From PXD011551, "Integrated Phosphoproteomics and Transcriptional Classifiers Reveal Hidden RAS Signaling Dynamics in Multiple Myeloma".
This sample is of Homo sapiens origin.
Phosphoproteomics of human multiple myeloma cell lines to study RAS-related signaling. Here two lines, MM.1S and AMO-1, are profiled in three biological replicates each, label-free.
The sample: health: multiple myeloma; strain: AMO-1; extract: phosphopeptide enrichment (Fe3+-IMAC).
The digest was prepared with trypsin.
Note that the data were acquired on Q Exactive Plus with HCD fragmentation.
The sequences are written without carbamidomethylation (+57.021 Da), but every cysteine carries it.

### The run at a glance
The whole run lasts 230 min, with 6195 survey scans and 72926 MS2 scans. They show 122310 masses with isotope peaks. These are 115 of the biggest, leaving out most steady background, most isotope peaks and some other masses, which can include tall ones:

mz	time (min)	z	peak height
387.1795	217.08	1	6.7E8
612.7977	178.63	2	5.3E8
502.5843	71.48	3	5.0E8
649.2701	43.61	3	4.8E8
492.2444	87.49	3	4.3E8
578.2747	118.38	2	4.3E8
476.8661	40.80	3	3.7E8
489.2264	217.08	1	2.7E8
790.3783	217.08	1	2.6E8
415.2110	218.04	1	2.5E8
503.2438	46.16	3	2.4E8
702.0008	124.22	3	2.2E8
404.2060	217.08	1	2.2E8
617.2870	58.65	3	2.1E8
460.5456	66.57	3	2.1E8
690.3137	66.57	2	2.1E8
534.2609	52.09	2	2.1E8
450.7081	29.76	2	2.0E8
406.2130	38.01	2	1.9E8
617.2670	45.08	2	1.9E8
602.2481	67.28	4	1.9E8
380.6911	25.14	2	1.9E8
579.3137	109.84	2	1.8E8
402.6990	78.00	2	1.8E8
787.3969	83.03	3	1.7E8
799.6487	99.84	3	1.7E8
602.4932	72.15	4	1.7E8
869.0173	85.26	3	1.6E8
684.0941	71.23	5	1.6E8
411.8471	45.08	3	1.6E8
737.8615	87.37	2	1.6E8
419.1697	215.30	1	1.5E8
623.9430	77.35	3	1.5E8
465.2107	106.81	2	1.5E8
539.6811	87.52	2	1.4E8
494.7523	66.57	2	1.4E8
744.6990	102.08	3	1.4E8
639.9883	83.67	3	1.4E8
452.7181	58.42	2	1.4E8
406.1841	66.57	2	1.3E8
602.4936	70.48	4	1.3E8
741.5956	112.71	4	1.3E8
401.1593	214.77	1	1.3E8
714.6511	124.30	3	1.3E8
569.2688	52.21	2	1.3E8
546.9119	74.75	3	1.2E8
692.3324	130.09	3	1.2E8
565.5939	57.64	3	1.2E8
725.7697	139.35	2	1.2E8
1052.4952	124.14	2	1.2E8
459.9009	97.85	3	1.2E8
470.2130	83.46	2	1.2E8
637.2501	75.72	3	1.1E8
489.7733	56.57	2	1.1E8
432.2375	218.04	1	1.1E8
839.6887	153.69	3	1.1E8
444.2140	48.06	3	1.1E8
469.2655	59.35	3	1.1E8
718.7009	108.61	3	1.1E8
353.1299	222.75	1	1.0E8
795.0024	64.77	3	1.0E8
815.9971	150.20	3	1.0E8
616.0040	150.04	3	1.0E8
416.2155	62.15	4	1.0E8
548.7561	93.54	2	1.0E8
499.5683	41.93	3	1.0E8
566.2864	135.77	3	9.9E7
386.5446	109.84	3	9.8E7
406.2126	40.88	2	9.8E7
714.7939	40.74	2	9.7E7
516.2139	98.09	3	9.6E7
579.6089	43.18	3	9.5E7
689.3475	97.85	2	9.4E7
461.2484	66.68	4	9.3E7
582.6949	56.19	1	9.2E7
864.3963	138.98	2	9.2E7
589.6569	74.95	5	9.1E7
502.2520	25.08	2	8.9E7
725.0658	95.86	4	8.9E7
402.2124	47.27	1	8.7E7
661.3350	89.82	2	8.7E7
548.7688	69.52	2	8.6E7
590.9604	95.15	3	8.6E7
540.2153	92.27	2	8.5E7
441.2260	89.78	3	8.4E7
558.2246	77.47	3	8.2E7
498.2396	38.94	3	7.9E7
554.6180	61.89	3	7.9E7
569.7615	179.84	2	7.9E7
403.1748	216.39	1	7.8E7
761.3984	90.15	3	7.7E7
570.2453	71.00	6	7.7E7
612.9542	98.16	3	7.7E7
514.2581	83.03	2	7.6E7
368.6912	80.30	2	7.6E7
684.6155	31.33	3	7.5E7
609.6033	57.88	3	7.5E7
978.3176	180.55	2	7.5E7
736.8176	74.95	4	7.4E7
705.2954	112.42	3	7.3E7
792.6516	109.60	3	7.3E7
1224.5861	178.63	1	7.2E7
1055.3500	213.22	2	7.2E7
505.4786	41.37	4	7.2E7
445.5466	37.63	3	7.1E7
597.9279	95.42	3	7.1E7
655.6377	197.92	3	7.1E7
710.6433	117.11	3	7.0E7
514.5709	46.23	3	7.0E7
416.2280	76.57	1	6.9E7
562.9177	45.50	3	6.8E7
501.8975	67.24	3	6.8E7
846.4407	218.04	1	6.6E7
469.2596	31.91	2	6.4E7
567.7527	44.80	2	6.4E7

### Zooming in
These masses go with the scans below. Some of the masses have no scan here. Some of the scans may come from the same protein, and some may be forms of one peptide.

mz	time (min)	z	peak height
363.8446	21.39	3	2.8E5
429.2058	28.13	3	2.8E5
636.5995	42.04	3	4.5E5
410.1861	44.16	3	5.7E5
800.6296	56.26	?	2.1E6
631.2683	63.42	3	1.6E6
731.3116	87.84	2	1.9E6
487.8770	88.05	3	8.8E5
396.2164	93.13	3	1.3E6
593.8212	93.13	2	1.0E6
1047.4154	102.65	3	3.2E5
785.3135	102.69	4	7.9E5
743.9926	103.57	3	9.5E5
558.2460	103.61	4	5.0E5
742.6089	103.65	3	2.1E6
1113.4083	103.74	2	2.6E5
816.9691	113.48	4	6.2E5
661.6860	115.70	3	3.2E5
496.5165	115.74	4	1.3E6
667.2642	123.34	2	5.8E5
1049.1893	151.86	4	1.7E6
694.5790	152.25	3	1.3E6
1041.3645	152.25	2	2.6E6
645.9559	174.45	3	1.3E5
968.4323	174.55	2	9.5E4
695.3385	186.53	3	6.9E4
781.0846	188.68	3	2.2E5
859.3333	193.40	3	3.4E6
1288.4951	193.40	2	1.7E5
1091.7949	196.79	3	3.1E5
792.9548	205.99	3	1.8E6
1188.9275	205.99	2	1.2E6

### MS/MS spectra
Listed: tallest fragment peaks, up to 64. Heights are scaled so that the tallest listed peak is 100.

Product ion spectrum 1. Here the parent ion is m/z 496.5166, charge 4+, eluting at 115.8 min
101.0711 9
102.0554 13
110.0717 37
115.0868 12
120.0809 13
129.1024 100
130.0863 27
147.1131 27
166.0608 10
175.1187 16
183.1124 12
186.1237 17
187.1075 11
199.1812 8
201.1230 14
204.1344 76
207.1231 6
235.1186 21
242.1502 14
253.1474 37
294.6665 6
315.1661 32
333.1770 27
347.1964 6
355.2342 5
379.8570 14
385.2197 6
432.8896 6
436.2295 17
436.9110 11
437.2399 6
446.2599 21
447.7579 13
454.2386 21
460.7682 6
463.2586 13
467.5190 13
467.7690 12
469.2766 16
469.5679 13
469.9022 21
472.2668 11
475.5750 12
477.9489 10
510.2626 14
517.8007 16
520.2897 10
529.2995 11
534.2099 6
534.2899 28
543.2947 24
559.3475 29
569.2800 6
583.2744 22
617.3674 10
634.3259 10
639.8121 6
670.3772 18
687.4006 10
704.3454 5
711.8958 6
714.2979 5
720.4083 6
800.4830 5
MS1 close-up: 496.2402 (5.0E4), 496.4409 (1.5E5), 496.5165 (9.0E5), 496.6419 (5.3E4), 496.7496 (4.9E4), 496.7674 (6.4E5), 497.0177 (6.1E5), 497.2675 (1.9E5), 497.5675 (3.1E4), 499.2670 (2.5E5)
Match: EVRS(ph)PTKAPHLQLIEGK (very high)
Peak identities: 147.1131 y1; 204.1344 y2; 333.1770 y3; 446.2599 y4; 559.3475 y5; 687.4006 y6; 800.4830 y7; 469.2766 y8++; 517.8007 y9++; 617.3674 y11++; 477.9489 y13+++; 385.2197 b3; 432.8896 b11+++; 475.5750 b12+++; 129.1024 y1-H2O; 130.0863 y1-NH3; 186.1237 y2-H2O; 187.1075 y2-NH3; 315.1661 y3-H2O; 670.3772 y6-NH3; 460.7682 y8-NH3++; 454.2386 b4-H3PO4; 534.2099 b4-H2O; 543.2947 b10-H3PO4++; 583.2744 b10-H2O++; 639.8121 b11-H2O++; 704.3454 b12-NH3++; 720.4083 b13-H3PO4++; 102.0554 a1; 201.1230 a2; 207.1231 int(PH-CO); 235.1186 int(PH); 242.1502 int(LQ); 355.2342 int(LQL); 101.0711 imm Q; 110.0717 imm H

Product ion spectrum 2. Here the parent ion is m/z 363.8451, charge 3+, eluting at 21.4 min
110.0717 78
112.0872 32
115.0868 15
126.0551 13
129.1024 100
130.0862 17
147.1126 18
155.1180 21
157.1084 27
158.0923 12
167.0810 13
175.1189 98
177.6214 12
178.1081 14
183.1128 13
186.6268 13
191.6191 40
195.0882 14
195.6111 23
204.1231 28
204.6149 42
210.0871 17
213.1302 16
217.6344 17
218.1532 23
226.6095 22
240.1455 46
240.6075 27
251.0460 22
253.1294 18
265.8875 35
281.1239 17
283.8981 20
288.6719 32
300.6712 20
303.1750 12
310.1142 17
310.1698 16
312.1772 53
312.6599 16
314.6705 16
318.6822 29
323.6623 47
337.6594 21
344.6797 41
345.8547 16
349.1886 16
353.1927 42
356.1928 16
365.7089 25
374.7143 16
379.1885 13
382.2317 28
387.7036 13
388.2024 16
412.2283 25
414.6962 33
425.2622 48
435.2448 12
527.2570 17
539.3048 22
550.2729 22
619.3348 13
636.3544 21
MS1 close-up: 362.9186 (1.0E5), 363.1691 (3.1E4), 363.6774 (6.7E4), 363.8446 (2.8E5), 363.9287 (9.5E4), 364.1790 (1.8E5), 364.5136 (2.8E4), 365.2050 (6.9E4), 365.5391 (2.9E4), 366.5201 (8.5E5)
Match: KASS(ph)PNLHR (high); else KAS(ph)SPNLHR (very low)
The fragments leave the site open.
Peak identities under the best match: 175.1189 y1; 312.1772 y2; 425.2622 y3; 539.3048 y4; 636.3544 y5; 318.6822 y5++; 157.1084 y1-H2O; 158.0923 y1-NH3; 619.3348 y5-NH3; 310.1698 y5-NH3++; 353.1927 y6-H3PO4++; 183.1128 b2-NH3; 356.1928 b4-H3PO4; 110.0717 imm H; 112.0872 imm R-NH3

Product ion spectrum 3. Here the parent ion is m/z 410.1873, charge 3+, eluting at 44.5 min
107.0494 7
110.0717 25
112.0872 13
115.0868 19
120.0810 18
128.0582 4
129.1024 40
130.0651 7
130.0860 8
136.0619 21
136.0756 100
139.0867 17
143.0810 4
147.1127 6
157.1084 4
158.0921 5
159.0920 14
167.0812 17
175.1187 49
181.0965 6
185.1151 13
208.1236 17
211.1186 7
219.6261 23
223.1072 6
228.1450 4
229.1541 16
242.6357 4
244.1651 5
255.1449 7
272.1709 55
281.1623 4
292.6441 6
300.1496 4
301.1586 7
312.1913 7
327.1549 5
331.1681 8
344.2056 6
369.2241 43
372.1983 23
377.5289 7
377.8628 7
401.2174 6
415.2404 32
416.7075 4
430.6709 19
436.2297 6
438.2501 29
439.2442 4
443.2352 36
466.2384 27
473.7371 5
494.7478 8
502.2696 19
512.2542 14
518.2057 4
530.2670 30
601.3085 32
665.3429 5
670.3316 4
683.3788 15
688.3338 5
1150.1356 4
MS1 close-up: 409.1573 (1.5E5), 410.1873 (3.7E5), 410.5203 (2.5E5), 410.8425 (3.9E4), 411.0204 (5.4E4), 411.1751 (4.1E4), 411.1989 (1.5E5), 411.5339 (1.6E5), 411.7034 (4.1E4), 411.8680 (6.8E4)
Match: ARGSASYS(ph)PPR (very high)
Peak identities: 175.1187 y1; 272.1709 y2; 369.2241 y3; 185.1151 y3++; 228.1450 b2; 372.1983 b4; 443.2352 b5; 530.2670 b6; 430.6709 b8++; 157.1084 y1-H2O; 158.0921 y1-NH3; 255.1449 y2-NH3; 518.2057 y4-H2O; 219.6261 y4-H3PO4++; 601.3085 y5-H3PO4; 301.1586 y5-H3PO4++; 688.3338 y6-H3PO4; 211.1186 b2-NH3; 512.2542 b6-H2O; 344.2056 a4; 415.2404 a5; 502.2696 a6; 377.5289 precursor-H3PO4+++; 112.0872 imm R-NH3; 136.0756 imm Y; 377.8628 precursor-H3PO4+++ isotope

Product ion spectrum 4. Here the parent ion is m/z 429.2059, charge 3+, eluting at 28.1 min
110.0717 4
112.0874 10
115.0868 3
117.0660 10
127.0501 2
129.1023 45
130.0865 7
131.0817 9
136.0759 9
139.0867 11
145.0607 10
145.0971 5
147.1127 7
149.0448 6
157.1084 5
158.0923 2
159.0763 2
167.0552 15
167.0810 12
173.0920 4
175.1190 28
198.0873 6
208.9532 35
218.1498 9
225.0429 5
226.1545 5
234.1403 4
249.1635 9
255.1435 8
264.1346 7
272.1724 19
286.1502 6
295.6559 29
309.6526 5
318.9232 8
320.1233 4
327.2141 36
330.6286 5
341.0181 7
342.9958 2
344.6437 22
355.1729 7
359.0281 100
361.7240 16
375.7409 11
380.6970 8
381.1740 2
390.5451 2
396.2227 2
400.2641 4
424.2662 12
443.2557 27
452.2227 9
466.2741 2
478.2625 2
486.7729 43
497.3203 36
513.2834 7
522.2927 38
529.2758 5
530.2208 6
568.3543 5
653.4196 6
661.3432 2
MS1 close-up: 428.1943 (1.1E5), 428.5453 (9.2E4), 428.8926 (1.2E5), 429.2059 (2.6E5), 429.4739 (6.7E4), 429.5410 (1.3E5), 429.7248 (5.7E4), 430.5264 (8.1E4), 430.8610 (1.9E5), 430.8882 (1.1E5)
Match: GSASYS(ph)PPRKR (very high)
Peak identities: 175.1190 y1; 653.4196 y5; 327.2141 y5++; 145.0607 b2; 157.1084 y1-H2O; 158.0923 y1-NH3; 361.7240 y6-H3PO4++; 443.2557 y7-H3PO4++; 486.7729 y8-H3PO4++; 522.2927 y9-H3PO4++; 127.0501 b2-H2O; 198.0873 b3-H2O; 117.0660 a2; 112.0874 imm R-NH3; 136.0759 imm Y

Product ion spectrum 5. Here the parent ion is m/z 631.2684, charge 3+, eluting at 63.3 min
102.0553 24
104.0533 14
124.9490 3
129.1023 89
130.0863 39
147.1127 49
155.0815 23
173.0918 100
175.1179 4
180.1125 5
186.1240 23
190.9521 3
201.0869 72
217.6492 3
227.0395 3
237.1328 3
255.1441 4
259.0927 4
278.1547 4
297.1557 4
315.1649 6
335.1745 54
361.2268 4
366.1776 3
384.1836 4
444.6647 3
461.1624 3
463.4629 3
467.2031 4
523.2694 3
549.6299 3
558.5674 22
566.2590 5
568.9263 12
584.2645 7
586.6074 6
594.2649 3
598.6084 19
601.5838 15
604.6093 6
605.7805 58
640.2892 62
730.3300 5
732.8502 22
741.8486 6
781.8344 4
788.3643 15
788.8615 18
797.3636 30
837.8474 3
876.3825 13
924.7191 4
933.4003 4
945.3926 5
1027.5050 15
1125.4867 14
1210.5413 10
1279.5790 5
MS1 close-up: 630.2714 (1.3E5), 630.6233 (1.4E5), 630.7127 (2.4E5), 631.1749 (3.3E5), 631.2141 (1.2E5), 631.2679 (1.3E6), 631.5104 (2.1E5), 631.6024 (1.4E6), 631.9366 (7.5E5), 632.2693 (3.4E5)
Match: AEEGKS(ph)PFRESSGDGMK (very high)
Peak identities: 147.1127 y1; 278.1547 y2; 335.1745 y3; 594.2649 y6; 1210.5413 y11; 605.7805 y11++; 781.8344 y14++; 201.0869 b2; 129.1023 y1-H2O; 130.0863 y1-NH3; 1279.5790 y12-H3PO4; 640.2892 y12-H3PO4++; 732.8502 y14-H3PO4++; 797.3636 y15-H3PO4++; 837.8474 y15-NH3++; 584.2645 b6-H3PO4; 730.3300 b14-H3PO4++; 173.0918 a2; 598.6084 precursor-H3PO4+++; 186.1240 int(GK); 259.0927 int(EE); 297.1557 int(EGK-H2O); 315.1649 int(EGK); 102.0553 imm E; 104.0533 imm M

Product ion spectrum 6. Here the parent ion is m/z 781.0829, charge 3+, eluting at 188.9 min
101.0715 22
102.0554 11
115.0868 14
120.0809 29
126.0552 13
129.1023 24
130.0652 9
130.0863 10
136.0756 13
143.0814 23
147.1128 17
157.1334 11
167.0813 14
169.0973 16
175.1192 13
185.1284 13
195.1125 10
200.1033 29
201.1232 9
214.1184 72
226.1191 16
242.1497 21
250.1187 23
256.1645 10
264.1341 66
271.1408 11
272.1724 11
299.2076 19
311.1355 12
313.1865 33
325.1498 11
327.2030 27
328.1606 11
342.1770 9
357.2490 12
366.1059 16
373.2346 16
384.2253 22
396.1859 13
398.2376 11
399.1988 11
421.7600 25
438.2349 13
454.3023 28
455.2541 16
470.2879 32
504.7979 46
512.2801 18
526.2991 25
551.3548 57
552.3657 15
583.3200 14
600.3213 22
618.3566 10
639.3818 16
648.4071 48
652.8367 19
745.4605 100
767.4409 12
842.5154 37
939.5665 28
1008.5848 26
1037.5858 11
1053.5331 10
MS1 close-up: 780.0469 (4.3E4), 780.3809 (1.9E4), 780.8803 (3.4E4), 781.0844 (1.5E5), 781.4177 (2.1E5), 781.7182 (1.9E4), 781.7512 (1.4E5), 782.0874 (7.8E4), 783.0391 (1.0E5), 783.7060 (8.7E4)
Match: AAALQALQAQAPTS(ph)PPPPPPPLK (high)
Peak identities: 147.1128 y1; 357.2490 y3; 454.3023 y4; 551.3548 y5; 648.4071 y6; 745.4605 y7; 373.2346 y7++; 842.5154 y8; 421.7600 y8++; 939.5665 y9; 470.2879 y9++; 652.8367 y12++; 143.0814 b2; 214.1184 b3; 327.2030 b4; 526.2991 b6; 639.3818 b7; 767.4409 b8; 129.1023 y1-H2O; 130.0863 y1-NH3; 1008.5848 y10-H3PO4; 504.7979 y10-H3PO4++; 438.2349 b5-NH3; 115.0868 a2; 299.2076 a4; 157.1334 int(AL-CO); 169.0973 int(AP); 185.1284 int(AL); 195.1125 int(PP); 200.1033 int(QA); 242.1497 int(LQ); 256.1645 int(AAL); 271.1408 int(AQA); 313.1865 int(ALQ); 328.1606 int(QAQ); 366.1059 int(PTS(ph)); 384.2253 int(AALQ); 399.1988 int(QAQA); 583.3200 int(PPPPPP); 101.0715 imm Q

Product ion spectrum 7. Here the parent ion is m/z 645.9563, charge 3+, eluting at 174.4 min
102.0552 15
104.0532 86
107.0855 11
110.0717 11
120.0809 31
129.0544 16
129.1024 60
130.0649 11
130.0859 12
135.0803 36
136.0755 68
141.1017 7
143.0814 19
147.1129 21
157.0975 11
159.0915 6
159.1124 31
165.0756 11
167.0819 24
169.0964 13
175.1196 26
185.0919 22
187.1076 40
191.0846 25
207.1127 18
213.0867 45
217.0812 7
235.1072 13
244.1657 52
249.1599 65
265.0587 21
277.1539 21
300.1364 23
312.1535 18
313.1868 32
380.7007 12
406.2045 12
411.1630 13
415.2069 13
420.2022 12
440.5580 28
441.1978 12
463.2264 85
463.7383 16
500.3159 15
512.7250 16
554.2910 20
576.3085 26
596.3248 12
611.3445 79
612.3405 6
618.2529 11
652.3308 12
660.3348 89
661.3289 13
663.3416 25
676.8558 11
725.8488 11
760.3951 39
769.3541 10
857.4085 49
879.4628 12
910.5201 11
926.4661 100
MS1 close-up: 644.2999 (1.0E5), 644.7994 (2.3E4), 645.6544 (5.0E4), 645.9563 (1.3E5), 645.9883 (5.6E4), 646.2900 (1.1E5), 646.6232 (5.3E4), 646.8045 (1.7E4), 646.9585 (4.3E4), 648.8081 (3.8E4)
Match: IYSFTDNAPS(ph)PSIGGSSR (very high)
Peak identities: 175.1196 y1; 406.2045 y4; 463.2264 y5; 576.3085 y6; 663.3416 y7; 760.3951 y8; 380.7007 y8++; 512.7250 y10++; 277.1539 b2; 415.2069 y9-H3PO4++; 926.4661 y10-H3PO4; 463.7383 y10-H3PO4++; 249.1599 a2; 120.0809 imm F; 136.0755 imm Y

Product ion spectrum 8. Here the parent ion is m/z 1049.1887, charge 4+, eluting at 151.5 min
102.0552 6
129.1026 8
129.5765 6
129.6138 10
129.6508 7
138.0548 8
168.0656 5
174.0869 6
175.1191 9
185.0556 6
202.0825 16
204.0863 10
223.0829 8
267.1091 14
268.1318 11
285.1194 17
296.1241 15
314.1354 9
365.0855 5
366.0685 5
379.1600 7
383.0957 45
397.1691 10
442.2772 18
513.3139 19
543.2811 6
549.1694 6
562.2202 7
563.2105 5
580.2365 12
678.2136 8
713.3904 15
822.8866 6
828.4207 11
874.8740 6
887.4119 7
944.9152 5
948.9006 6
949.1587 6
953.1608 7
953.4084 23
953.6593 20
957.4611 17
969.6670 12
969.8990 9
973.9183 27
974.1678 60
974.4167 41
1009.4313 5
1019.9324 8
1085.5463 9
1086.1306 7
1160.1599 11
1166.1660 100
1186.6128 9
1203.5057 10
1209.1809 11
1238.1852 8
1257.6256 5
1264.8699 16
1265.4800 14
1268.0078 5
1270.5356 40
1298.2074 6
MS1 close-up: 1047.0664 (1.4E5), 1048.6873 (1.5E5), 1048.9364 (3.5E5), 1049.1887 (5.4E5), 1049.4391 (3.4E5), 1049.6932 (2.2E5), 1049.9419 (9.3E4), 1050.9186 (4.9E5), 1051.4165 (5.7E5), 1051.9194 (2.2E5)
Match: no reliable match

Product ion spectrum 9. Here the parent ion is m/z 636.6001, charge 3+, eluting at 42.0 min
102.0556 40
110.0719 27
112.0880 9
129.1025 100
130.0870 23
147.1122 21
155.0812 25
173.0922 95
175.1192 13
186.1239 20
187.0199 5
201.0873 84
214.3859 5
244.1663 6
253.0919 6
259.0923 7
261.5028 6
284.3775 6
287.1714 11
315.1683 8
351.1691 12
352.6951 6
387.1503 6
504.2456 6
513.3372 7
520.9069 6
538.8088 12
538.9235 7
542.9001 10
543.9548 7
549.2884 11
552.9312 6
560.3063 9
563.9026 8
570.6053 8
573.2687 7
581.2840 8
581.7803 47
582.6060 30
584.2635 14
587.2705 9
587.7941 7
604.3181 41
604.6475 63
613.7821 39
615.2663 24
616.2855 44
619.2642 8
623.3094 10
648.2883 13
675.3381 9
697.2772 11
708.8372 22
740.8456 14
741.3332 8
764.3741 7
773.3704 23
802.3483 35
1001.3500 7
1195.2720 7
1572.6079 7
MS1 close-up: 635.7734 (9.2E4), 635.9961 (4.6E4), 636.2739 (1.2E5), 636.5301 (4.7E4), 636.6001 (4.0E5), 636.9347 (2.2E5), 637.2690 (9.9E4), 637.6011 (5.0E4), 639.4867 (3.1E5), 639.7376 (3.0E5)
Compared with scan 5, the neutral mass is about 16.00 Da heavier. Recurring here: scan 5's b2 and y1. Shifted by that mass, divided by the ion's charge: that scan's y3 to 351.1691, y11++ to 613.7821.
Match: AEEGKS(ph)PFRESSGDGM(ox)K (very high)
Peak identities: 147.1122 y1; 351.1691 y3; 697.2772 y7; 613.7821 y11++; 201.0873 b2; 387.1503 b4; 129.1025 y1-H2O; 130.0870 y1-NH3; 287.1714 y3-CH4SO; 581.7803 y11-CH4SO++; 648.2883 y12-H3PO4++; 740.8456 y14-H3PO4++; 584.2635 b6-H3PO4; 173.0922 a2; 615.2663 precursor-CH4SO+++; 315.1683 int(EGK); 102.0556 imm E; 112.0880 imm R-NH3

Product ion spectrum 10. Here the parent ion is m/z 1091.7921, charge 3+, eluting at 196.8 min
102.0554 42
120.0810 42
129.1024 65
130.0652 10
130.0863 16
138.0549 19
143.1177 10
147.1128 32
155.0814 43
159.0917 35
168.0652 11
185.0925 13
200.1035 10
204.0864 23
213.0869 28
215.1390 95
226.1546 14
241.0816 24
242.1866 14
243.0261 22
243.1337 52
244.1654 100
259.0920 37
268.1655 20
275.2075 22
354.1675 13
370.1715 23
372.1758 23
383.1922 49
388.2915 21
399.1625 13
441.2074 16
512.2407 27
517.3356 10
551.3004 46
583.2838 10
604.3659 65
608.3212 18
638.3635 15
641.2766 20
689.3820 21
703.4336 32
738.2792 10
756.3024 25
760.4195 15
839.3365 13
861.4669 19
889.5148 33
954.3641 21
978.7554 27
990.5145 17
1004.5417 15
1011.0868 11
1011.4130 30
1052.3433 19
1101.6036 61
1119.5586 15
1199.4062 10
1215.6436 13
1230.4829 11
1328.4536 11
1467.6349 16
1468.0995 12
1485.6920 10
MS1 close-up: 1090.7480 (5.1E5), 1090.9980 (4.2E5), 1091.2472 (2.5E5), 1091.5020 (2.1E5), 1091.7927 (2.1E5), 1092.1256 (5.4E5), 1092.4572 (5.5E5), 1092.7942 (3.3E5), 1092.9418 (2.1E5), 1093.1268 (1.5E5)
Match: LEPGLDEEDT(ph)DFEEEDDNPDWVSELKK (high)
Peak identities: 147.1128 y1; 275.2075 y2; 388.2915 y3; 517.3356 y4; 604.3659 y5; 703.4336 y6; 889.5148 y7; 1004.5417 y8; 1101.6036 y9; 551.3004 y9++; 1215.6436 y10; 608.3212 y10++; 243.1337 b2; 129.1024 y1-H2O; 130.0863 y1-NH3; 215.1390 a2; 268.1655 int(PGL); 383.1922 int(PGLD); 641.2766 int(PGLDEE); 102.0554 imm E; 120.0810 imm F; 159.0917 imm W

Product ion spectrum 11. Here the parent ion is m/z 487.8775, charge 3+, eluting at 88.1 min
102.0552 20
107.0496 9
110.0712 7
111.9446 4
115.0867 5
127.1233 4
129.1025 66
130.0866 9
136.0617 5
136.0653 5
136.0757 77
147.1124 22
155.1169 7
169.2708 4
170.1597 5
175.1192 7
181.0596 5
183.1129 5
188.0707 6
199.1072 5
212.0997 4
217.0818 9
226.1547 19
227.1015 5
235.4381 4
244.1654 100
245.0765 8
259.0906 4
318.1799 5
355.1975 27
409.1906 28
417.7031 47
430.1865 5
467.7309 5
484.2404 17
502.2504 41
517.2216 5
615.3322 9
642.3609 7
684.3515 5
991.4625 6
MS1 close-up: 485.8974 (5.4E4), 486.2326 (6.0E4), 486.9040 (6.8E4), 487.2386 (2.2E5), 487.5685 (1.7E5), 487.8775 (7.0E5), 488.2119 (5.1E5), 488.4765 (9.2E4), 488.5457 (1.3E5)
Match: KDEGSYS(ph)LEEPK (high)
Peak identities: 147.1124 y1; 244.1654 y2; 502.2504 y4; 615.3322 y5; 430.1865 b4; 517.2216 b5; 129.1025 y1-H2O; 130.0866 y1-NH3; 226.1547 y2-H2O; 355.1975 y3-H2O; 484.2404 y4-H2O; 684.3515 y6-H3PO4; 467.7309 y8-H3PO4++; 991.4625 y9-H3PO4; 227.1015 b2-NH3; 217.0818 int(DE-CO); 245.0765 int(DE); 259.0906 int(EE); 102.0552 imm E; 136.0757 imm Y

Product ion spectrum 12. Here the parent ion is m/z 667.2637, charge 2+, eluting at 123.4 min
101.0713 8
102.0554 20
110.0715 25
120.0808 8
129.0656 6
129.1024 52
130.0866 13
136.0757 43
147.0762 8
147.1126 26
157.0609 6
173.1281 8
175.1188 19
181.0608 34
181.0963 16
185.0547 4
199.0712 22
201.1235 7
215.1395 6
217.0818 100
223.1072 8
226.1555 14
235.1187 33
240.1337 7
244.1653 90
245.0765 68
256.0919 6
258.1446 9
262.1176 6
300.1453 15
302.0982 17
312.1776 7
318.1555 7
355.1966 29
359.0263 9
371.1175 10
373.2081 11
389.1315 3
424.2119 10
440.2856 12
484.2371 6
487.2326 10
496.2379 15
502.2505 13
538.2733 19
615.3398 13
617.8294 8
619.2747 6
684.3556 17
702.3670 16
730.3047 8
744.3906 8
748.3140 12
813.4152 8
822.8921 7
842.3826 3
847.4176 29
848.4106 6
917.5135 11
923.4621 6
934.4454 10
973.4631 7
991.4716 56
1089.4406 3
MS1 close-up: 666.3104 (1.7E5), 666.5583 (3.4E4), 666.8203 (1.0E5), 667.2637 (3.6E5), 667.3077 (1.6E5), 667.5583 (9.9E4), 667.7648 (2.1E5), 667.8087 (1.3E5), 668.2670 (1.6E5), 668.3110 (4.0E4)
Compared with scan 11, this peptide measures about 128.10 Da lighter. Recurring here: that scan's y1, y2, y4 and y5. Shifted by that mass: scan 11's b5 to 389.1315 (b4 here).
Match: DEGSYS(ph)LEEPK (moderate); else DEGS(ph)YSLEEPK (very low)
The fragments leave the site open.
Peak identities under the best match: 147.1126 y1; 244.1653 y2; 373.2081 y3; 502.2505 y4; 615.3398 y5; 1089.4406 y9; 245.0765 b2; 302.0982 b3; 389.1315 b4; 129.1024 y1-H2O; 130.0866 y1-NH3; 226.1555 y2-H2O; 355.1966 y3-H2O; 484.2371 y4-H2O; 684.3556 y6-H3PO4; 847.4176 y7-H3PO4; 424.2119 y7-H3PO4++; 934.4454 y8-H3PO4; 991.4716 y9-H3PO4; 496.2379 y9-H3PO4++; 371.1175 b4-H2O; 217.0818 a2; 102.0554 imm E; 136.0757 imm Y

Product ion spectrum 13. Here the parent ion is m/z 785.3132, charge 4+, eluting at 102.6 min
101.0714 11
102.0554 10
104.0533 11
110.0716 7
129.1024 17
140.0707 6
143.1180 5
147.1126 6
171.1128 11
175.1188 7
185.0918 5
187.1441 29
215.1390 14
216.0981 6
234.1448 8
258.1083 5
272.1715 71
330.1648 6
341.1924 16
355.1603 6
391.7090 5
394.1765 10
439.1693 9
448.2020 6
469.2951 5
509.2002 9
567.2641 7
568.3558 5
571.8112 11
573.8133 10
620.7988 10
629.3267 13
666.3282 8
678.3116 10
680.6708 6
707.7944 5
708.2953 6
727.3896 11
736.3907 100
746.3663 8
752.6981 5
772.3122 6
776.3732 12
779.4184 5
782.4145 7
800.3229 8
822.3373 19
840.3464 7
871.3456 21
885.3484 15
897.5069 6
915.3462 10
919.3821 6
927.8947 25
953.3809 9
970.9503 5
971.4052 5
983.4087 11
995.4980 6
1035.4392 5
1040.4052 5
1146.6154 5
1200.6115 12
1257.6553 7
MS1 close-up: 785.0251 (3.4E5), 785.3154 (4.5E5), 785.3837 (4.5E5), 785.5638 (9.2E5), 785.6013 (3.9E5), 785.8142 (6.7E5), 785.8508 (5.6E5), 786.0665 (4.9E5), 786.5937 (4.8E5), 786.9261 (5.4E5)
Match: ETQTHENMSQLS(ph)EEEQNKDYQDCSK (very high)
Peak identities: 147.1126 y1; 234.1448 y2; 394.1765 y3; 509.2002 y4; 800.3229 y6; 915.3462 y7; 707.7944 y11++; 772.3122 y12++; 840.3464 b7; 971.4052 b8; 129.1024 y1-H2O; 871.3456 y14-H3PO4++; 927.8947 y15-H3PO4++; 1035.4392 y17-H3PO4++; 708.2953 b6-H2O; 822.3373 b7-H2O; 953.3809 b8-H2O; 1040.4052 b9-H2O; 102.0554 a1; 101.0714 imm Q; 104.0533 imm M; 110.0716 imm H

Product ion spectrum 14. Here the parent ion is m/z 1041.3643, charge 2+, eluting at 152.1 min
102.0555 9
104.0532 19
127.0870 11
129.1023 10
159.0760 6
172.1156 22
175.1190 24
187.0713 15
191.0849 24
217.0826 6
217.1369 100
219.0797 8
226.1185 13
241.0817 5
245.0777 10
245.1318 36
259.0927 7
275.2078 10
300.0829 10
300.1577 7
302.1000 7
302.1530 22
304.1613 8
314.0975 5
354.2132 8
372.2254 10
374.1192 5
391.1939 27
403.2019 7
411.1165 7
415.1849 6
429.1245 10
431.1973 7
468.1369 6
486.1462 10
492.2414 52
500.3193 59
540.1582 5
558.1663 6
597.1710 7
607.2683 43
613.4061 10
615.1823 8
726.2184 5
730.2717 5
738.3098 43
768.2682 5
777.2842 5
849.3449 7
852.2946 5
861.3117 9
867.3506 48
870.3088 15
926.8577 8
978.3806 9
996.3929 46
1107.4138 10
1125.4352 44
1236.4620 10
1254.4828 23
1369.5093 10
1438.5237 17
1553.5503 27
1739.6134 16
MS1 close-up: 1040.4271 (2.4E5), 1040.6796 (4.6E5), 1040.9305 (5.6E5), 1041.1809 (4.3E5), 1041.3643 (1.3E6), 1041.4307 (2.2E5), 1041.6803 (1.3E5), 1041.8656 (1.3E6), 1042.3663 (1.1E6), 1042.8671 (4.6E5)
Match: MLGEDS(ph)DEEEEMDTSER (very high)
Peak identities: 175.1190 y1; 304.1613 y2; 391.1939 y3; 492.2414 y4; 607.2683 y5; 738.3098 y6; 867.3506 y7; 996.3929 y8; 1125.4352 y9; 1254.4828 y10; 1369.5093 y11; 245.1318 b2; 302.1530 b3; 431.1973 b4; 849.3449 y7-H2O; 978.3806 y8-H2O; 1236.4620 y10-H2O; 1438.5237 y12-H3PO4; 1553.5503 y13-H3PO4; 777.2842 y13-H3PO4++; 1739.6134 y15-H3PO4; 870.3088 y15-H3PO4++; 926.8577 y16-H3PO4++; 730.2717 b7-H3PO4; 217.1369 a2; 403.2019 a4; 159.0760 int(GE-CO); 187.0713 int(GE); 217.0826 int(DT); 241.0817 int(EE-H2O); 245.0777 int(ED); 259.0927 int(EE); 300.1577 int(LGE); 302.1000 int(GED); 374.1192 int(DEE); 415.1849 int(LGED); 102.0555 imm E; 104.0532 imm M

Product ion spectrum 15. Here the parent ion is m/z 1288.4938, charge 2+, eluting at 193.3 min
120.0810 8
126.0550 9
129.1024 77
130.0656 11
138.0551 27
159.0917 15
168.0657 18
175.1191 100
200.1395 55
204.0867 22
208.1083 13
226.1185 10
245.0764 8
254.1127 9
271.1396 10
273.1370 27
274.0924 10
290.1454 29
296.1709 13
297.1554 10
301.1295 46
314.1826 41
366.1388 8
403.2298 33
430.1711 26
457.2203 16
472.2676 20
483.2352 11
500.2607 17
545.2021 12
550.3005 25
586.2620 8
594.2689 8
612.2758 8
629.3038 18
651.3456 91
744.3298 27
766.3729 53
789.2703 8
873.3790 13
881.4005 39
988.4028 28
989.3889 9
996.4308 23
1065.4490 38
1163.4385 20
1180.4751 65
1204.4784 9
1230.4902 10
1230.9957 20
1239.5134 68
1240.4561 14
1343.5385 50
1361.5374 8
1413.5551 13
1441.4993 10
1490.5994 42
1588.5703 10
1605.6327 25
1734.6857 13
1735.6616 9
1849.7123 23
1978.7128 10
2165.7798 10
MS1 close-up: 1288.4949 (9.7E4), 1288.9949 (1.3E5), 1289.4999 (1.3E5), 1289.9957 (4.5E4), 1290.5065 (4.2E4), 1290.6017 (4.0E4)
Match: AKNWEDEDFYDS(ph)DDDTFLDR (very high)
Peak identities: 175.1191 y1; 290.1454 y2; 403.2298 y3; 550.3005 y4; 651.3456 y5; 766.3729 y6; 881.4005 y7; 996.4308 y8; 1163.4385 y9; 1441.4993 y11; 1588.5703 y12; 200.1395 b2; 314.1826 b3; 500.2607 b4; 629.3038 b5; 744.3298 b6; 873.3790 b7; 988.4028 b8; 1413.5551 b11; 1065.4490 y9-H3PO4; 1180.4751 y10-H3PO4; 1343.5385 y11-H3PO4; 1490.5994 y12-H3PO4; 1605.6327 y13-H3PO4; 1734.6857 y14-H3PO4; 1849.7123 y15-H3PO4; 296.1709 b3-H2O; 297.1554 b3-NH3; 483.2352 b4-NH3; 612.2758 b5-NH3; 472.2676 a4; 1239.5134 precursor-H3PO4++; 245.0764 int(ED); 273.1370 int(NW-CO); 301.1295 int(NW); 430.1711 int(NWE); 545.2021 int(NWED); 120.0810 imm F; 159.0917 imm W

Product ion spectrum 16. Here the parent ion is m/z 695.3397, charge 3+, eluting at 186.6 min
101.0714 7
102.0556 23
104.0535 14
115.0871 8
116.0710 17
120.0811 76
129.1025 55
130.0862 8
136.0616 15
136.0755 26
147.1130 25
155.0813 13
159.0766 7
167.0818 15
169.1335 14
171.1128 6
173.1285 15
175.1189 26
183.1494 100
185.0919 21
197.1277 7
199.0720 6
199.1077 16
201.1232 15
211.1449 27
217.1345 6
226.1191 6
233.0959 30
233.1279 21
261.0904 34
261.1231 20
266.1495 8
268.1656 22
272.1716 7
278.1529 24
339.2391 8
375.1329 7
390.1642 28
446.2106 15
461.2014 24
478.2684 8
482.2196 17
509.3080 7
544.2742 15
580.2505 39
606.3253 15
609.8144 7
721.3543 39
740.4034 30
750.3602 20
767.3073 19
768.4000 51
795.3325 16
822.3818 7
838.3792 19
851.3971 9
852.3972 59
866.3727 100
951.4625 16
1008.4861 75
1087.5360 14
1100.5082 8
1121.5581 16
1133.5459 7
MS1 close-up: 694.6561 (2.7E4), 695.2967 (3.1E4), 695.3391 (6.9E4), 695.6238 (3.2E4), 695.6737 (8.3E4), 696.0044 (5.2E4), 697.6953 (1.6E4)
Match: VSRS(ph)LDGAPIGVMDQSLMK (low); else VS(ph)RSLDGAPIGVMDQSLMK (low)
The fragments leave the site open.
Peak identities under the best match: 147.1130 y1; 278.1529 y2; 478.2684 y4; 606.3253 y5; 721.3543 y6; 852.3972 y7; 951.4625 y8; 1008.4861 y9; 1121.5581 y10; 609.8144 y11++; 795.3325 b7; 866.3727 b8; 482.2196 b9++; 1133.5459 b11; 129.1025 y1-H2O; 130.0862 y1-NH3; 261.1231 y2-NH3; 768.4000 b8-H3PO4; 838.3792 b16-H2O++; 226.1191 int(GAP); 268.1656 int(PIG); 375.1329 int(MDQ); 101.0714 imm Q; 104.0535 imm M

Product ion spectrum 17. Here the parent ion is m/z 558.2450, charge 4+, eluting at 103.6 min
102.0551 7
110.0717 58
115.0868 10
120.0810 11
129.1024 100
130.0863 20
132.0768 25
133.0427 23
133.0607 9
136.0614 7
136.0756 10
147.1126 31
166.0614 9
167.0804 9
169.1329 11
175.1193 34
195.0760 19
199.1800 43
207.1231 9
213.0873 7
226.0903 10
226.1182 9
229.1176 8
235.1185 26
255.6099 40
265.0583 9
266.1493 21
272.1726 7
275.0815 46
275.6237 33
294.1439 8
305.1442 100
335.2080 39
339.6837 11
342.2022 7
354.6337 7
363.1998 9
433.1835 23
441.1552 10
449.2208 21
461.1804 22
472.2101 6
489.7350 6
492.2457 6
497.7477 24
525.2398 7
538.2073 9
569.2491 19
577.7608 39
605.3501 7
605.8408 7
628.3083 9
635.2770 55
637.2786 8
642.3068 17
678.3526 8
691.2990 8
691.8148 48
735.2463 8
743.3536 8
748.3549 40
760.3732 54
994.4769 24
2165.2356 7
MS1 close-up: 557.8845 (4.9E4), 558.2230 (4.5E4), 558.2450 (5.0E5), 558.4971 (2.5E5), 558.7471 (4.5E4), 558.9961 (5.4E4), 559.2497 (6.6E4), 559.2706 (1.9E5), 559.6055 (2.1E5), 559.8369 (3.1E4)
Match: NCPS(ph)PVLIDCPHPNCNKK (very high)
Peak identities: 147.1126 y1; 760.3732 y6; 449.2208 y7++; 994.4769 y8; 497.7477 y8++; 577.7608 y9++; 635.2770 y10++; 691.8148 y11++; 748.3549 y12++; 275.0815 b2; 735.2463 b6; 129.1024 y1-H2O; 130.0863 y1-NH3; 743.3536 y6-NH3; 569.2491 y9-NH3++; 441.1552 b4-H3PO4; 538.2073 b5-H3PO4; 637.2786 b6-H3PO4; 342.2022 int(LID); 461.1804 int(PS(ph)PV); 110.0717 imm H; 133.0427 imm C(cam)

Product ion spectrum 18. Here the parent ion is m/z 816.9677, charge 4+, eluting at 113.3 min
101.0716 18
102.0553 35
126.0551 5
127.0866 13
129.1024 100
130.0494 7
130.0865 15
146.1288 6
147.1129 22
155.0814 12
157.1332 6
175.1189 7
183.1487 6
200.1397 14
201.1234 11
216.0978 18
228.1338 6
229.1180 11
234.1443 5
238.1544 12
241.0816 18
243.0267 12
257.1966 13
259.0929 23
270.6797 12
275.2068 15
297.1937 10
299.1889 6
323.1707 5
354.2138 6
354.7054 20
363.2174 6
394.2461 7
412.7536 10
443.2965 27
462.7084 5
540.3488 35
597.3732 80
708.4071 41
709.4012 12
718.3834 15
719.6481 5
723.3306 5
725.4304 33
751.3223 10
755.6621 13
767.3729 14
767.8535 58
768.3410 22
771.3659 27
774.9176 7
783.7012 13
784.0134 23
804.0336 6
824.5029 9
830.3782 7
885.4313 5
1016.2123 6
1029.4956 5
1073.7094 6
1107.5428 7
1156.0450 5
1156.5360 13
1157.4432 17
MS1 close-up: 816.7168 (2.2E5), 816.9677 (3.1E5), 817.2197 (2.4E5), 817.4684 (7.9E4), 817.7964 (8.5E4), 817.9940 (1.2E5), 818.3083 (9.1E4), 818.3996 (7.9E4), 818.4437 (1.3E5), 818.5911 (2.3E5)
Match: no reliable match

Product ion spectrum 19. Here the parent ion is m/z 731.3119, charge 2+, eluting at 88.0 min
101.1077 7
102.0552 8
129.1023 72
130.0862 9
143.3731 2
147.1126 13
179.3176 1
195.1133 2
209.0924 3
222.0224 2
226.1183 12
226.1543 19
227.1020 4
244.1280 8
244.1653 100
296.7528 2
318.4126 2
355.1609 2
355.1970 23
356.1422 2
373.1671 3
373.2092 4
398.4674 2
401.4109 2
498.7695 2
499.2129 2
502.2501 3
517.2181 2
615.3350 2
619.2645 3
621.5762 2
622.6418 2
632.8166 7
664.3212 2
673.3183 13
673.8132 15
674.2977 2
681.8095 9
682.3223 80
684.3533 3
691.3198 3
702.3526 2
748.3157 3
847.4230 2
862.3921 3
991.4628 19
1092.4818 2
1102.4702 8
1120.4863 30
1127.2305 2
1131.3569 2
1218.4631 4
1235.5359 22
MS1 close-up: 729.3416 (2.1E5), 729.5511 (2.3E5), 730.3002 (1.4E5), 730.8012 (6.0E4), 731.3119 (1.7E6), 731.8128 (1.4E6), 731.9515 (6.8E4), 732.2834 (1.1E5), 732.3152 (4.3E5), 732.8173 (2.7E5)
The same neutral mass as scan 11, in a different charge state and at about the same time. Recurring here: that scan's b5, y1, y2, y4 and y5.
Match: KDEGSYS(ph)LEEPK (high); else KDEGS(ph)YSLEEPK (very low)
The fragments leave the site open.
Peak identities under the best match: 147.1126 y1; 244.1653 y2; 373.2092 y3; 502.2501 y4; 615.3350 y5; 244.1280 b2; 373.1671 b3; 517.2181 b5; 1218.4631 b10; 129.1023 y1-H2O; 130.0862 y1-NH3; 226.1543 y2-H2O; 355.1970 y3-H2O; 684.3533 y6-H3PO4; 847.4230 y7-H3PO4; 991.4628 y9-H3PO4; 1235.5359 y11-H3PO4; 226.1183 b2-H2O; 227.1020 b2-NH3; 355.1609 b3-H2O; 356.1422 b3-NH3; 499.2129 b5-H2O; 862.3921 b8-H3PO4; 1120.4863 b10-H3PO4; 101.1077 a1; 682.3223 precursor-H3PO4++; 102.0552 imm E

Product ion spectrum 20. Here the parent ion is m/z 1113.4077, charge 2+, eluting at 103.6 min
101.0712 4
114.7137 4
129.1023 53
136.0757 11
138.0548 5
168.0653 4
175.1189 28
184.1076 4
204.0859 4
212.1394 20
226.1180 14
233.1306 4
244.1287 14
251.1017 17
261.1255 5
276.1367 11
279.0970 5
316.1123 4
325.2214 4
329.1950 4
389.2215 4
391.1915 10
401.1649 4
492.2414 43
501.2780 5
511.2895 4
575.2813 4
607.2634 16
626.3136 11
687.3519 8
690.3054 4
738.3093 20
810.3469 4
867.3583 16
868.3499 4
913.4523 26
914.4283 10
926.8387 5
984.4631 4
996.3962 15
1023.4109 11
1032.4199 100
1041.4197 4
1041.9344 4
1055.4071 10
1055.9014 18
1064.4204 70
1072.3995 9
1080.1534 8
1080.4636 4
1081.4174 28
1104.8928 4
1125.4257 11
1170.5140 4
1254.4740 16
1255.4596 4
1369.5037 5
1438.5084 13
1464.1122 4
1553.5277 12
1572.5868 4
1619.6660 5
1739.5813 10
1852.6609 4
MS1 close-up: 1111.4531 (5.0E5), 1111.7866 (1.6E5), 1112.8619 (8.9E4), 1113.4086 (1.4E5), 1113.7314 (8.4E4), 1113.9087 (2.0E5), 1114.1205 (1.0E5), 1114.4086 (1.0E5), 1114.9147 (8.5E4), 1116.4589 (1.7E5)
Relative to scan 14, the neutral mass is about 144.09 Da heavier. Shared peaks include that scan's y4, y5, y6, y7, y8, y9, y10 and y11. Moved by the same mass: scan 14's b2 to 389.2215 (b3 here), b4 to 575.2813 (b5 here).
Match: KM(ox)LGEDS(ph)DEEEEMDTSER (very high)
Peak identities: 175.1189 y1; 391.1915 y3; 492.2414 y4; 607.2634 y5; 738.3093 y6; 867.3583 y7; 996.3962 y8; 1125.4257 y9; 1254.4740 y10; 1369.5037 y11; 276.1367 b2; 389.2215 b3; 575.2813 b5; 690.3054 b6; 1438.5084 y12-H3PO4; 1553.5277 y13-H3PO4; 926.8387 y16-H3PO4++; 212.1394 b2-CH4SO; 325.2214 b3-CH4SO; 511.2895 b5-CH4SO; 626.3136 b6-CH4SO; 1064.4204 precursor-H3PO4++; 1104.8928 precursor-NH3++

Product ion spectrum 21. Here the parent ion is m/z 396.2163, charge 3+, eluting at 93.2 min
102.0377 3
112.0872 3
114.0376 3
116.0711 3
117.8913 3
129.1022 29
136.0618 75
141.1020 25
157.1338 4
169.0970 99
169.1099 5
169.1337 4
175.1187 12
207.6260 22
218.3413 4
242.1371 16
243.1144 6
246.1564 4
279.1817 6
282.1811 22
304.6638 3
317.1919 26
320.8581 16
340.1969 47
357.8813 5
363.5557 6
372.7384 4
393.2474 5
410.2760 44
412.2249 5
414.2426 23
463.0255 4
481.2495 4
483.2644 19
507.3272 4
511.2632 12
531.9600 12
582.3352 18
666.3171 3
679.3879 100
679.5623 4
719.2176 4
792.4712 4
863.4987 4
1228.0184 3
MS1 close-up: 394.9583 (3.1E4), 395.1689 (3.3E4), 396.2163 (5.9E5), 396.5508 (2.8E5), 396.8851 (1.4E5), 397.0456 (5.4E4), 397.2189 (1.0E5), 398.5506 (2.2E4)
Match: KPALPVS(ph)PAAR (very high)
Peak identities: 175.1187 y1; 246.1564 y2; 317.1919 y3; 414.2426 y4; 207.6260 y4++; 481.2495 y9++; 410.2760 b4; 507.3272 b5; 483.2644 y5-H3PO4; 242.1371 y5-H3PO4++; 582.3352 y6-H3PO4; 679.3879 y7-H3PO4; 340.1969 y7-H3PO4++; 792.4712 y8-H3PO4; 863.4987 y9-H3PO4; 279.1817 b3-H2O; 393.2474 b4-NH3; 363.5557 precursor-H3PO4+++; 141.1020 int(PA-CO); 169.0970 int(PA); 282.1811 int(PAL); 112.0872 imm R-NH3

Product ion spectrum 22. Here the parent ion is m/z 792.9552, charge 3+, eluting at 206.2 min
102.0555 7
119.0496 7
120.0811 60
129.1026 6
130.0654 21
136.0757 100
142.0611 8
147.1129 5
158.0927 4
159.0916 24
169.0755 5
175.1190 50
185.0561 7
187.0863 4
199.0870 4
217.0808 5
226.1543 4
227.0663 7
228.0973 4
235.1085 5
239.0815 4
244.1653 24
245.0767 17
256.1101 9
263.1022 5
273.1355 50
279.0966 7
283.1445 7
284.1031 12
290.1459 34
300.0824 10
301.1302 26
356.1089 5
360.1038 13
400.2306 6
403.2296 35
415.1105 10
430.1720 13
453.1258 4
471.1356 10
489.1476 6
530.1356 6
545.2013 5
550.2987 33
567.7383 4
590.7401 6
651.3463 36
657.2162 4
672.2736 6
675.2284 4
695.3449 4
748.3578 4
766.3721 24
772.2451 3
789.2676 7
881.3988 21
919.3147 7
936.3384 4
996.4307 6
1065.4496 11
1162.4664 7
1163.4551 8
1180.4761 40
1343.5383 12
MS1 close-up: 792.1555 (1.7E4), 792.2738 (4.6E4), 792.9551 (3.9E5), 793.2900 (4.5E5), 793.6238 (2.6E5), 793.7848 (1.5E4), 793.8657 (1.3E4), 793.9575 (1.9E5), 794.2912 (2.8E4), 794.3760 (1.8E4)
Relative to scan 15, this peptide measures about 199.13 Da lighter. Recurring here: that scan's y1, y2, y3, y4, y5, y6, y7 and y8. Shifted by that mass: scan 15's b4 to 301.1302 (b2 here), b5 to 430.1720 (b3 here), b6 to 545.2013 (b4 here), b8 to 789.2676 (b6 here).
Match: NWEDEDFYDS(ph)DDDTFLDR (very high)
Peak identities: 175.1190 y1; 290.1459 y2; 403.2296 y3; 550.2987 y4; 651.3463 y5; 766.3721 y6; 881.3988 y7; 996.4307 y8; 301.1302 b2; 430.1720 b3; 545.2013 b4; 789.2676 b6; 936.3384 b7; 158.0927 y1-NH3; 748.3578 y6-H2O; 1065.4496 y9-H3PO4; 1180.4761 y10-H3PO4; 590.7401 y10-H3PO4++; 1343.5383 y11-H3PO4; 672.2736 y11-H3PO4++; 284.1031 b2-NH3; 657.2162 b5-NH3; 772.2451 b6-NH3; 919.3147 b7-NH3; 273.1355 a2; 217.0808 int(DT); 227.0663 int(ED-H2O); 235.1085 int(DF-CO); 245.0767 int(ED); 263.1022 int(DF); 279.0966 int(YD); 360.1038 int(DED); 489.1476 int(EDED); 102.0555 imm E; 120.0811 imm F; 136.0757 imm Y; 159.0916 imm W

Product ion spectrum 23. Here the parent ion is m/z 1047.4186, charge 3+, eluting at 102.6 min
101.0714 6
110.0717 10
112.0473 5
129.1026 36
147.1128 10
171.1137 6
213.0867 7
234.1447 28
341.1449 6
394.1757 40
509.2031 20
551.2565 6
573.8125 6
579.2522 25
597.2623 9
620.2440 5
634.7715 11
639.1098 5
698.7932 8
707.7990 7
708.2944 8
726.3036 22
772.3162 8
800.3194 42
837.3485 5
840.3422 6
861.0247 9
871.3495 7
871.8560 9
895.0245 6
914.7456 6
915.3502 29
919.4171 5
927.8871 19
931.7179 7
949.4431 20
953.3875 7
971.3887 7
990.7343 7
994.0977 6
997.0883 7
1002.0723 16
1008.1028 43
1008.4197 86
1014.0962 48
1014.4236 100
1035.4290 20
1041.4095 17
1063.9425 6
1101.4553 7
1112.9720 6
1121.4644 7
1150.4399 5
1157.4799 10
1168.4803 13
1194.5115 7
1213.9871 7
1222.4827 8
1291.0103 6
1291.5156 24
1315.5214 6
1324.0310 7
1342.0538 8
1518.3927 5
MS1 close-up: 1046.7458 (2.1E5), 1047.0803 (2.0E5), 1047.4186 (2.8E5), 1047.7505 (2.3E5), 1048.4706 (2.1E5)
Match: ETQTHENMSQLS(ph)EEEQNKDYQDCSK selected as M+2 (very high)
Peak identities: 147.1128 y1; 234.1447 y2; 394.1757 y3; 509.2031 y4; 800.3194 y6; 915.3502 y7; 1157.4799 y9; 579.2522 y9++; 707.7990 y11++; 772.3162 y12++; 597.2623 b5; 726.3036 b6; 840.3422 b7; 971.3887 b8; 1315.5214 b21++; 129.1026 y1-H2O; 698.7932 y11-H2O++; 871.3495 y14-H3PO4++; 927.8871 y15-H3PO4++; 213.0867 b2-H2O; 341.1449 b3-H2O; 708.2944 b6-H2O; 1014.0962 precursor-H3PO4+++; 101.0714 imm Q; 110.0717 imm H; 871.8560 y14-H3PO4++ isotope; 1014.4236 precursor-H3PO4+++ isotope

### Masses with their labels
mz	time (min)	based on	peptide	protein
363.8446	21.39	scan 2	KASS(ph)PNLHR (site uncertain)	NEK3
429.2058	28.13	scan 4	GSASYS(ph)PPRKR	POLR1D
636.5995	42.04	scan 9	AEEGKS(ph)PFRESSGDGM(ox)K	ZNF609
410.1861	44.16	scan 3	ARGSASYS(ph)PPR	POLR1D
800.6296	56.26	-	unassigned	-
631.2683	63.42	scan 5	AEEGKS(ph)PFRESSGDGMK	ZNF609
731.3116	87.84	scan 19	KDEGSYS(ph)LEEPK (site uncertain)	SDC1
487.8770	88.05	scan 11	KDEGSYS(ph)LEEPK	SDC1
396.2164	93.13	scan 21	KPALPVS(ph)PAAR	SLC4A1AP
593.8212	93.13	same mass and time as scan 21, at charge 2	KPALPVS(ph)PAAR	SLC4A1AP
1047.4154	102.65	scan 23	ETQTHENMSQLS(ph)EEEQNKDYQDCSK selected as M+2	SLC4A1AP
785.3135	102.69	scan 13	ETQTHENMSQLS(ph)EEEQNKDYQDCSK	SLC4A1AP
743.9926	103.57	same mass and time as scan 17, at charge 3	NCPS(ph)PVLIDCPHPNCNKK	ZNF609
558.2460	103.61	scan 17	NCPS(ph)PVLIDCPHPNCNKK	ZNF609
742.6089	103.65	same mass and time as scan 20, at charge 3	KM(ox)LGEDS(ph)DEEEEMDTSER	SLC4A1AP
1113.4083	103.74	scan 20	KM(ox)LGEDS(ph)DEEEEMDTSER	SLC4A1AP
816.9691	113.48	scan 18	unassigned	-
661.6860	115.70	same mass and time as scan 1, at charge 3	EVRS(ph)PTKAPHLQLIEGK	EPB41L2
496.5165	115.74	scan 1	EVRS(ph)PTKAPHLQLIEGK	EPB41L2
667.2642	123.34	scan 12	DEGSYS(ph)LEEPK (site uncertain)	SDC1
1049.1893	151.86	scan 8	unassigned	-
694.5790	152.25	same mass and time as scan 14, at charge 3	MLGEDS(ph)DEEEEMDTSER	SLC4A1AP
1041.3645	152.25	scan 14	MLGEDS(ph)DEEEEMDTSER	SLC4A1AP
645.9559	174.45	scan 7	IYSFTDNAPS(ph)PSIGGSSR	ZNF609
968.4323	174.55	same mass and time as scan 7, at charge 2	IYSFTDNAPS(ph)PSIGGSSR	ZNF609
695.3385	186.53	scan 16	VSRS(ph)LDGAPIGVMDQSLMK (site uncertain)	EPB41L2
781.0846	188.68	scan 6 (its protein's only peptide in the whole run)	AAALQALQAQAPTS(ph)PPPPPPPLK	ZNF579 (rests on one peptide)
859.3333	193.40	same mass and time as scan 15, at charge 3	AKNWEDEDFYDS(ph)DDDTFLDR	SLC4A1AP
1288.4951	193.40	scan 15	AKNWEDEDFYDS(ph)DDDTFLDR	SLC4A1AP
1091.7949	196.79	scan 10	LEPGLDEEDT(ph)DFEEEDDNPDWVSELKK	NEK3
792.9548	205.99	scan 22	NWEDEDFYDS(ph)DDDTFLDR	SLC4A1AP
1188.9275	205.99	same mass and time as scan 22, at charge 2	NWEDEDFYDS(ph)DDDTFLDR	SLC4A1AP

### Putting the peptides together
- Scans 1 and 16: 2 peptides of Band 4.1-like protein 2 (EPB41L2, O43491). These scans cover residues 547-565 and 595-611 of its 1005 residues.
- Scans 2 and 10: 2 peptides of Serine/threonine-protein kinase Nek3 (NEK3, P51956). These scans cover residues 352-360 and 470-496 of its 506 residues.
- Scans 3 and 4: 2 peptides of Protein POLR1D, isoform 2 (POLR1D, P0DPB5). These scans cover residues 97-109 of its 122 residues.
- Scans 5, 7, 9 and 17: 3 peptides of Zinc finger protein 609 (ZNF609, O15014). These scans cover residues 488-505, 753-769 and 795-812 of its 1411 residues.
- Scans 11, 12 and 19: 2 peptides of Syndecan-1 (SDC1, P18827). These scans cover residues 281-292 of its 310 residues.
- Scans 13, 14, 15, 20, 21, 22 and 23: 6 peptides of Kanadaptin (SLC4A1AP, Q9BWU0). These scans cover residues 22-32, 252-269, 401-420 and 647-671 of its 742 residues.